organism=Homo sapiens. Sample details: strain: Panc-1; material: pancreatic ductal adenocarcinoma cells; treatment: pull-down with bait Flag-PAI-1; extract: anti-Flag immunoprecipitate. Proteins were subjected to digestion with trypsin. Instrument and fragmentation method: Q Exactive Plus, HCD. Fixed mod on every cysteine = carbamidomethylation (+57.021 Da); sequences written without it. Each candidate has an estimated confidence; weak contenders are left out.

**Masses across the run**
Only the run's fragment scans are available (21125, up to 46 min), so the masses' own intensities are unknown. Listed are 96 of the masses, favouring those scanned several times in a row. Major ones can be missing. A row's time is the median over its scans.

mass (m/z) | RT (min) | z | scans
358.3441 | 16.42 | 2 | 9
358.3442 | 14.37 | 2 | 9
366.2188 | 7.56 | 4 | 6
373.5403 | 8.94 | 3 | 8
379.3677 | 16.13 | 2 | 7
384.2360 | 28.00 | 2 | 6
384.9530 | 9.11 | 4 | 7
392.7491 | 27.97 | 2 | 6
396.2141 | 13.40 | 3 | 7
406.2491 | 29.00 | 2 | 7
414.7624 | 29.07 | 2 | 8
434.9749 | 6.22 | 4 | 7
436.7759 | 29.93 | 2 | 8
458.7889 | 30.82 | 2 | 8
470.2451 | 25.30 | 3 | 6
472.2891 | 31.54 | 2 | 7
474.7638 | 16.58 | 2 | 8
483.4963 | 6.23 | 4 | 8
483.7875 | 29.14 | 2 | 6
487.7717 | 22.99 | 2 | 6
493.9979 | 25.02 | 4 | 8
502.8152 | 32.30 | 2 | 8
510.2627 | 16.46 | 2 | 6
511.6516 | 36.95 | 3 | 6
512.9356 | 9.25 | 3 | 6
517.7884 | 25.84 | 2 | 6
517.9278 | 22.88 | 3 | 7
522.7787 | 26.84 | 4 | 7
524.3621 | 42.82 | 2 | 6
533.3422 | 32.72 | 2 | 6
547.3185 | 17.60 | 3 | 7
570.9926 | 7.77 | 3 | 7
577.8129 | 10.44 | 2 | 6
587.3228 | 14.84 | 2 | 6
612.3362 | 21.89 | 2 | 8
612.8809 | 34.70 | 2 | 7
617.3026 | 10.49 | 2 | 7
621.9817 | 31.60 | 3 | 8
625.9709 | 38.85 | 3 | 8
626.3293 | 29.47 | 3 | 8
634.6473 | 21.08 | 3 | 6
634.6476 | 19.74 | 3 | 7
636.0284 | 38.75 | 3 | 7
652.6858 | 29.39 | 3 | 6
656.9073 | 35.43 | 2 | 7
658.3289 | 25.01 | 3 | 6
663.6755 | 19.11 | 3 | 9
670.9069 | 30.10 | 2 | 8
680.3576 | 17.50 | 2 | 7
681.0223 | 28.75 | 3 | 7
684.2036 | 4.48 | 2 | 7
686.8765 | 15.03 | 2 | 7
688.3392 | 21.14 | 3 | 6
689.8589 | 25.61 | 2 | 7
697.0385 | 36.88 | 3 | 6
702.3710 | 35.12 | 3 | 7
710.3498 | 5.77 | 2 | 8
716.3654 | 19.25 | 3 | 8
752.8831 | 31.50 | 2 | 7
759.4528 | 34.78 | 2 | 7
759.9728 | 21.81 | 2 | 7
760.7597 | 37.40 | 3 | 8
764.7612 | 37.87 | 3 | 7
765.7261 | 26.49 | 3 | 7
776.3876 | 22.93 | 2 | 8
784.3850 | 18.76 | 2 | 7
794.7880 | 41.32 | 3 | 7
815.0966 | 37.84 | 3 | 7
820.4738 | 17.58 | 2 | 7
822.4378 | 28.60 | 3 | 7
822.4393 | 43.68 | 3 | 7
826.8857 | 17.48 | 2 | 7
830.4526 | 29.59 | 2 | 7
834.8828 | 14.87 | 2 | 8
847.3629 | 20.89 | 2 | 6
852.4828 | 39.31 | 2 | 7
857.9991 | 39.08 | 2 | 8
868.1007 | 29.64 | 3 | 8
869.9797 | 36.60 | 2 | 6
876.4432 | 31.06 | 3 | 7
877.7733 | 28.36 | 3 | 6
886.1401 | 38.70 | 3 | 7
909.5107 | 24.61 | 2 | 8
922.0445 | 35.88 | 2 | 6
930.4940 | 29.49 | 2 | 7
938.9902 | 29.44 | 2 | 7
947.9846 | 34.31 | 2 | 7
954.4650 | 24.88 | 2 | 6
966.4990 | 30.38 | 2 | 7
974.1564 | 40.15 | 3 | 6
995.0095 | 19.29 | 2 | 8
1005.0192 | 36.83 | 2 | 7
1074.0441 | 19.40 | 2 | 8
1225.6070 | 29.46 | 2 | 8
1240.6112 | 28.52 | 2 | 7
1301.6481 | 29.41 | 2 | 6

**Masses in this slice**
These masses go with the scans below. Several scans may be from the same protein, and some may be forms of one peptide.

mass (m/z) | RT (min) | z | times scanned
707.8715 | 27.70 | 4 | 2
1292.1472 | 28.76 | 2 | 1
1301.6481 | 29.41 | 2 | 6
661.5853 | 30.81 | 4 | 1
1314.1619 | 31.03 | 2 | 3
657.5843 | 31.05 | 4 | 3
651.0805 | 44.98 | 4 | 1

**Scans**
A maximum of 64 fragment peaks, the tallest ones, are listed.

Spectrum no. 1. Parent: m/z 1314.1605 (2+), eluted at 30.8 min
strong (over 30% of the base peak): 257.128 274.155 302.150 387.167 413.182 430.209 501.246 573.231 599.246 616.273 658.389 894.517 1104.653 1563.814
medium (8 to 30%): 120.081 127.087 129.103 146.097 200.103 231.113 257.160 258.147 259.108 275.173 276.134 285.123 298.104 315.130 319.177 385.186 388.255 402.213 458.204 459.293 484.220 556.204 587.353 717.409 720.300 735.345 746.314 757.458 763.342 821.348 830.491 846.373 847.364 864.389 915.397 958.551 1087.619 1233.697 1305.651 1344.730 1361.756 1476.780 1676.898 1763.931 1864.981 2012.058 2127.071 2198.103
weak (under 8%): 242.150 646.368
What it could be:
1) [Delta:H(2)C(2)]-QFQADFTSLSDQEPLHVAQALQK | high
Source protein: Plasminogen activator inhibitor 1 (SERPINE1, P05121)
Fragment matches: 120.081 imm. F; 127.087 a1; 129.103 y1-H2O; 200.103 int(QA); 242.150 int(LQ); 257.160 y2-H2O; 258.147 y2-NH3; 274.155 a2; 275.173 y2; 276.134 int(FQ); 285.123 b2-NH3; 302.150 b2; 315.130 int(QAD); 388.255 y3; 402.213 a3; 413.182 b3-NH3; 430.209 b3; 459.293 y4; 484.220 b4-NH3; 501.246 b4; 587.353 y5; 599.246 b5-NH3; 616.273 b5; 646.368 int(PLHVAQ); 658.389 y6; 735.345 a6; 746.314 b6-NH3; 757.458 y7; 763.342 b6; 846.373 b7-H2O; 847.364 b7-NH3; 864.389 b7; 894.517 y8; 1087.619 y10-NH3; 1104.653 y10; 1233.697 y11; 1305.651 precursor-NH3^2; 1344.730 y12-NH3; 1361.756 y12; 1476.780 y13; 1563.814 y14; 1676.898 y15; 1763.931 y16; 1864.981 y17; 2012.058 y18; 2127.071 y19; 2198.103 y20

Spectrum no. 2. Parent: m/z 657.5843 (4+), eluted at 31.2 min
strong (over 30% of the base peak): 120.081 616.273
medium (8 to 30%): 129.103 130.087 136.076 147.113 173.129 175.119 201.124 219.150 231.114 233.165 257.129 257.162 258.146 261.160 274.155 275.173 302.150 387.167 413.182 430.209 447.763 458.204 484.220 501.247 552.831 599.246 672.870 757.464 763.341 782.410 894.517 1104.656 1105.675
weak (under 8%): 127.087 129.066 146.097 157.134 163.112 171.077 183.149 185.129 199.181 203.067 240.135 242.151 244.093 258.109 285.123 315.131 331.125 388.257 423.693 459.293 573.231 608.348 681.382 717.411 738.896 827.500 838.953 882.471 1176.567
The same neutral mass as scan 1, at another charge and at about the same time. Recurring here: scan 1's b5, b6, y2, y3, y4, y7, y8 and y10.
What it could be:
1) [Delta:H(2)C(2)]-QFQADFTSLSDQEPLHVAQALQK | high
Source protein: Plasminogen activator inhibitor 1 (SERPINE1, P05121)
Fragment matches: 120.081 imm. F; 127.087 a1; 129.103 y1-H2O; 130.087 y1-NH3; 147.113 y1; 157.134 int(AL-CO); 173.129 int(SL-CO); 185.129 int(AL); 201.124 int(SL); 203.067 int(SD); 242.151 int(LQ); 244.093 int(DQ); 257.162 y2-H2O; 258.109 int(QE); 258.146 y2-NH3; 274.155 a2; 275.173 y2; 285.123 b2-NH3; 302.150 b2; 315.131 int(QAD); 331.125 int(SDQ); 388.257 y3; 413.182 b3-NH3; 430.209 b3; 447.763 y8^2; 459.293 y4; 484.220 b4-NH3; 501.247 b4; 552.831 y10^2; 599.246 b5-NH3; 608.348 y11-H2O^2; 616.273 b5; 672.870 y12-NH3^2; 681.382 y12^2; 738.896 y13^2; 757.464 y7; 763.341 b6; 782.410 y14^2; 838.953 y15^2; 882.471 y16^2; 894.517 y8; 1104.656 y10

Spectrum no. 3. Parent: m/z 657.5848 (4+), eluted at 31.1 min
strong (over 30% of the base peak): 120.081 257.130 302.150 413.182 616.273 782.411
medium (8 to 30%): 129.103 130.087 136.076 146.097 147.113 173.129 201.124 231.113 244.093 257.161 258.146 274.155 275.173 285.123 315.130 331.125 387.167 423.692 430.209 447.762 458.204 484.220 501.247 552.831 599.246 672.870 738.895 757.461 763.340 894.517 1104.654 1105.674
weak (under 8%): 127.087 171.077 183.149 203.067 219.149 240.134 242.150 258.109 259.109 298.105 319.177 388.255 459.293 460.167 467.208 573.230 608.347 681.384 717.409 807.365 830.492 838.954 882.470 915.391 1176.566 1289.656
Same precursor as scan 2 and at about the same time. Recurring here: scan 2's y8^2, y10, y10^2, y12^2, y13^2, y14^2, y15^2 and y16^2.
What it could be:
1) [Delta:H(2)C(2)]-QFQADFTSLSDQEPLHVAQALQK | high
Source protein: Plasminogen activator inhibitor 1 (SERPINE1, P05121)
Fragment matches: 120.081 imm. F; 127.087 a1; 129.103 y1-H2O; 130.087 y1-NH3; 147.113 y1; 173.129 int(SL-CO); 201.124 int(SL); 203.067 int(SD); 242.150 int(LQ); 244.093 int(DQ); 257.161 y2-H2O; 258.109 int(QE); 258.146 y2-NH3; 274.155 a2; 275.173 y2; 285.123 b2-NH3; 302.150 b2; 315.130 int(QAD); 331.125 int(SDQ); 388.255 y3; 413.182 b3-NH3; 430.209 b3; 447.762 y8^2; 459.293 y4; 460.167 int(SDQE); 484.220 b4-NH3; 501.247 b4; 552.831 y10^2; 599.246 b5-NH3; 608.347 y11-H2O^2; 616.273 b5; 672.870 y12-NH3^2; 681.384 y12^2; 738.895 y13^2; 757.461 y7; 763.340 b6; 782.411 y14^2; 838.954 y15^2; 882.470 y16^2; 894.517 y8; 1104.654 y10

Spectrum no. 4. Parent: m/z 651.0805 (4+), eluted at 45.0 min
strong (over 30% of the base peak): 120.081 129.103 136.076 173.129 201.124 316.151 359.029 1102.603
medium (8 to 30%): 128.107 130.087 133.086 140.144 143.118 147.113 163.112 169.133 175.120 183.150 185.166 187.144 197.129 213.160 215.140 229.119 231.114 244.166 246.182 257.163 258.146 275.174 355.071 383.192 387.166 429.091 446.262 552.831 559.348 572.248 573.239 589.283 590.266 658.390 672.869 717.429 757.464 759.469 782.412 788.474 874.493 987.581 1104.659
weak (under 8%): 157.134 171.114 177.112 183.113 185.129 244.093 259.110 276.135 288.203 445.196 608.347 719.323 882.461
Compared with scan 1, the neutral mass is about 26.01 Da lighter. Shared peaks include that scan's y2, y6, y7 and y10. Shifted by that mass: that scan's b2 to 276.135, b5 to 590.266.
What it could be:
1) QFQADFTSLSDQEPLHVAQALQK | high
Source protein: Plasminogen activator inhibitor 1 (SERPINE1, P05121)
Fragment matches: 120.081 imm. F; 129.103 y1-H2O; 130.087 y1-NH3; 147.113 y1; 257.163 y2-H2O; 258.146 y2-NH3; 259.110 b2-NH3; 275.174 y2; 276.135 b2; 316.151 int(LSD); 387.166 b3-NH3; 552.831 y10^2; 572.248 b5-H2O; 573.239 b5-NH3; 590.266 b5; 608.347 y11-H2O^2; 658.390 y6; 672.869 y12-NH3^2; 719.323 b6-H2O; 757.464 y7; 782.412 y14^2; 882.461 y16^2; 1104.659 y10

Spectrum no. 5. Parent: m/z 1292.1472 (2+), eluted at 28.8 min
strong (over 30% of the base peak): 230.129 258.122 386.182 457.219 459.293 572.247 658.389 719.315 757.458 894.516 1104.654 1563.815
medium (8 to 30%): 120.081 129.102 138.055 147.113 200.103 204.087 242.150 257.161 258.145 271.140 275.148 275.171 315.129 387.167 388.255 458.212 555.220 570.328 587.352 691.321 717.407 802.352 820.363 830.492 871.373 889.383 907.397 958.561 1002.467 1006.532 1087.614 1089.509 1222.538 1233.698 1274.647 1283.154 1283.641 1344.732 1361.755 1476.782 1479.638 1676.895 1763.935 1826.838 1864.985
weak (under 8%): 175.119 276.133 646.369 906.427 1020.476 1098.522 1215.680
Compared with scan 4, the neutral mass is about 18.01 Da lighter. Recurring here: scan 4's b2, y1, y2, y6, y7 and y10. Shifted by that mass: that scan's b5 to 572.247.
What it could be:
1) QFQAD[Dehydrated]FTSLSDQEPLHVAQALQK | high
Source protein: Plasminogen activator inhibitor 1 (SERPINE1, P05121)
Fragment matches: 120.081 imm. F; 129.102 y1-H2O; 147.113 y1; 200.103 int(QA); 242.150 int(LQ); 257.161 y2-H2O; 258.122 b2-H2O; 258.145 y2-NH3; 271.140 int(AQA); 275.171 y2; 276.133 b2; 386.182 b3-H2O; 387.167 b3-NH3; 388.255 y3; 457.219 b4-H2O; 459.293 y4; 555.220 b5-NH3; 570.328 y5-NH3; 572.247 b5; 587.352 y5; 646.369 int(PLHVAQ); 658.389 y6; 691.321 a6; 719.315 b6; 757.458 y7; 802.352 b7-H2O; 820.363 b7; 889.383 b8-H2O; 894.516 y8; 907.397 b8; 1002.467 b9-H2O; 1006.532 y18^2; 1020.476 b9; 1089.509 b10-H2O; 1098.522 b20^2; 1104.654 y10; 1215.680 y11-H2O; 1222.538 b11; 1233.698 y11; 1283.641 precursor-NH3^2; 1344.732 y12-NH3; 1361.755 y12; 1476.782 y13; 1479.638 b13; 1563.815 y14; 1676.895 y15; 1763.935 y16; 1826.838 b16; 1864.985 y17

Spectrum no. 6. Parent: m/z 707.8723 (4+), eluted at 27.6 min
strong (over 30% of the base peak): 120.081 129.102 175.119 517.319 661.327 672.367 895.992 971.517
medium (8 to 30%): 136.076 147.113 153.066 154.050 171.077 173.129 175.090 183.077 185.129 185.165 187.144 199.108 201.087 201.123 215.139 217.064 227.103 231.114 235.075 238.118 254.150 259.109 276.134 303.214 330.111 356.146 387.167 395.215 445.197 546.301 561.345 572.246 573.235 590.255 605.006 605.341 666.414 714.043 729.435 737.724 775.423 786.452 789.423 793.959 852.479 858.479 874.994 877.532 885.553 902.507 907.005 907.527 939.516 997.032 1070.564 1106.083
Against scan 4, this peptide measures about 227.17 Da heavier. Shared peaks include that scan's b2, b5 and y1. Shifted by that mass, divided by the ion's charge: that scan's y6 to 885.553 (y8 here), y10^2 to 666.414 (y12^2 here), y14^2 to 895.992 (y16^2 here).
What it could be:
1) QFQADFTSLSDQEPLHVAQALQKVK | high
Source protein: Plasminogen activator inhibitor 1 (SERPINE1, P05121)
Fragment matches: 120.081 imm. F; 129.102 y1-H2O; 147.113 y1; 259.109 b2-NH3; 276.134 b2; 387.167 b3-NH3; 561.345 y10^2; 572.246 b5-H2O; 573.235 b5-NH3; 590.255 b5; 666.414 y12^2; 786.452 y14-NH3^2; 852.479 y15^2; 885.553 y8; 895.992 y16^2

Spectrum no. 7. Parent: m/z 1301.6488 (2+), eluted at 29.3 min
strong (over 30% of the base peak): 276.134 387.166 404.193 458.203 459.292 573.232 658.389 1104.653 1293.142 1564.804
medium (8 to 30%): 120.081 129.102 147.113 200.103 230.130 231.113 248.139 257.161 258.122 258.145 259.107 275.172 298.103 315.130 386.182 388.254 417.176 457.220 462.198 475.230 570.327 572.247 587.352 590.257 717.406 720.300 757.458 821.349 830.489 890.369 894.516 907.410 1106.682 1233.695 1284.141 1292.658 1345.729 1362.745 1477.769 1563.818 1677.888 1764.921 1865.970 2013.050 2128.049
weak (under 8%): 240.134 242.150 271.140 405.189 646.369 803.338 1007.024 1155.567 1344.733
Compared with scan 4, this peptide measures about 0.99 Da heavier. The peaks in common include that scan's b2, b5, y1, y2, y6, y7 and y10.
What it could be:
1) QFQADFTSLSDQ[Deamidated]EPLHVAQALQK | very high
Source protein: Plasminogen activator inhibitor 1 (SERPINE1, P05121)
Fragment matches: 120.081 imm. F; 129.102 y1-H2O; 147.113 y1; 200.103 int(QA); 242.150 int(LQ); 248.139 a2; 257.161 y2-H2O; 258.122 b2-H2O; 258.145 y2-NH3; 259.107 b2-NH3; 271.140 int(AQA); 275.172 y2; 276.134 b2; 315.130 int(QAD); 386.182 b3-H2O; 387.166 b3-NH3; 388.254 y3; 404.193 b3; 457.220 b4-H2O; 458.203 b4-NH3; 459.292 y4; 462.198 int(FQAD); 475.230 b4; 570.327 y5-NH3; 572.247 b5-H2O; 573.232 b5-NH3; 587.352 y5; 590.257 b5; 646.369 int(PLHVAQ); 658.389 y6; 720.300 b6-NH3; 757.458 y7; 821.349 b7-NH3; 894.516 y8; 1007.024 y18^2; 1104.653 y10; 1155.567 b21-H2O^2; 1233.695 y11; 1293.142 precursor-NH3^2; 1344.733 y12-H2O; 1345.729 y12-H2O M+1; 1362.745 y12; 1477.769 y13; 1564.804 y14; 1677.888 y15; 1764.921 y16; 1865.970 y17; 2013.050 y18; 2128.049 y19

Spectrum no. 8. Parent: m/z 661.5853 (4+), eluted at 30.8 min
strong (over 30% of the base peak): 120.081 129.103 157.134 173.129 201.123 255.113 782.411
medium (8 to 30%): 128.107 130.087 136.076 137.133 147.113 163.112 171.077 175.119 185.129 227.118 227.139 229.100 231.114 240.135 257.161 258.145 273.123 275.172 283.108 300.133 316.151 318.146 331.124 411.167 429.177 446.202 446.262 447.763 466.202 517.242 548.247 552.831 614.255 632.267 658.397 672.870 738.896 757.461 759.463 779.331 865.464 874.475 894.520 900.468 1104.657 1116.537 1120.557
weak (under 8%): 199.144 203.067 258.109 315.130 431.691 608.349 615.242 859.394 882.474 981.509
Compared with scan 4, this peptide measures about 42.02 Da heavier. Shared peaks include scan 4's y1, y2, y7, y10, y10^2, y14^2 and y16^2. Moved by the same mass: that scan's b2 to 318.146.
What it could be:
1) [Acetyl]-QFQADFTSLSDQEPLHVAQALQK | high
Source protein: Plasminogen activator inhibitor 1 (SERPINE1, P05121)
Fragment matches: 120.081 imm. F; 129.103 y1-H2O; 130.087 y1-NH3; 147.113 y1; 157.134 int(AL-CO); 171.077 b1; 173.129 int(SL-CO); 185.129 int(AL); 201.123 int(SL); 203.067 int(SD); 257.161 y2-H2O; 258.109 int(QE); 258.145 y2-NH3; 275.172 y2; 300.133 b2-H2O; 315.130 int(QAD); 316.151 int(LSD); 318.146 b2; 331.124 int(SDQ); 429.177 b3-NH3; 446.202 b3; 447.763 y8^2; 517.242 b4; 552.831 y10^2; 608.349 y11-H2O^2; 614.255 b5-H2O; 615.242 b5-NH3; 632.267 b5; 672.870 y12-NH3^2; 738.896 y13^2; 757.461 y7; 779.331 b6; 782.411 y14^2; 882.474 y16^2; 894.520 y8; 1104.657 y10

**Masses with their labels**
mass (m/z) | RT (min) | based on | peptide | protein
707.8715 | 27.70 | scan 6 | QFQADFTSLSDQEPLHVAQALQKVK | SERPINE1
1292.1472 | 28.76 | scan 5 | QFQAD[Dehydrated]FTSLSDQEPLHVAQALQK | SERPINE1
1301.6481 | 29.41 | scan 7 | QFQADFTSLSDQ[Deamidated]EPLHVAQALQK | SERPINE1
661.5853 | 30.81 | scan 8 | [Acetyl]-QFQADFTSLSDQEPLHVAQALQK | SERPINE1
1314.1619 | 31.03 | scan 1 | [Delta:H(2)C(2)]-QFQADFTSLSDQEPLHVAQALQK | SERPINE1
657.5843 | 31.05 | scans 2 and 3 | [Delta:H(2)C(2)]-QFQADFTSLSDQEPLHVAQALQK | SERPINE1
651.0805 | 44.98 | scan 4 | QFQADFTSLSDQEPLHVAQALQK | SERPINE1

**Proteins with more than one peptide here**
- Scans 1, 2, 3, 4, 5, 6, 7 and 8: 2 peptides of Plasminogen activator inhibitor 1 (SERPINE1, P05121). These scans cover residues 324-348 of its 402 residues.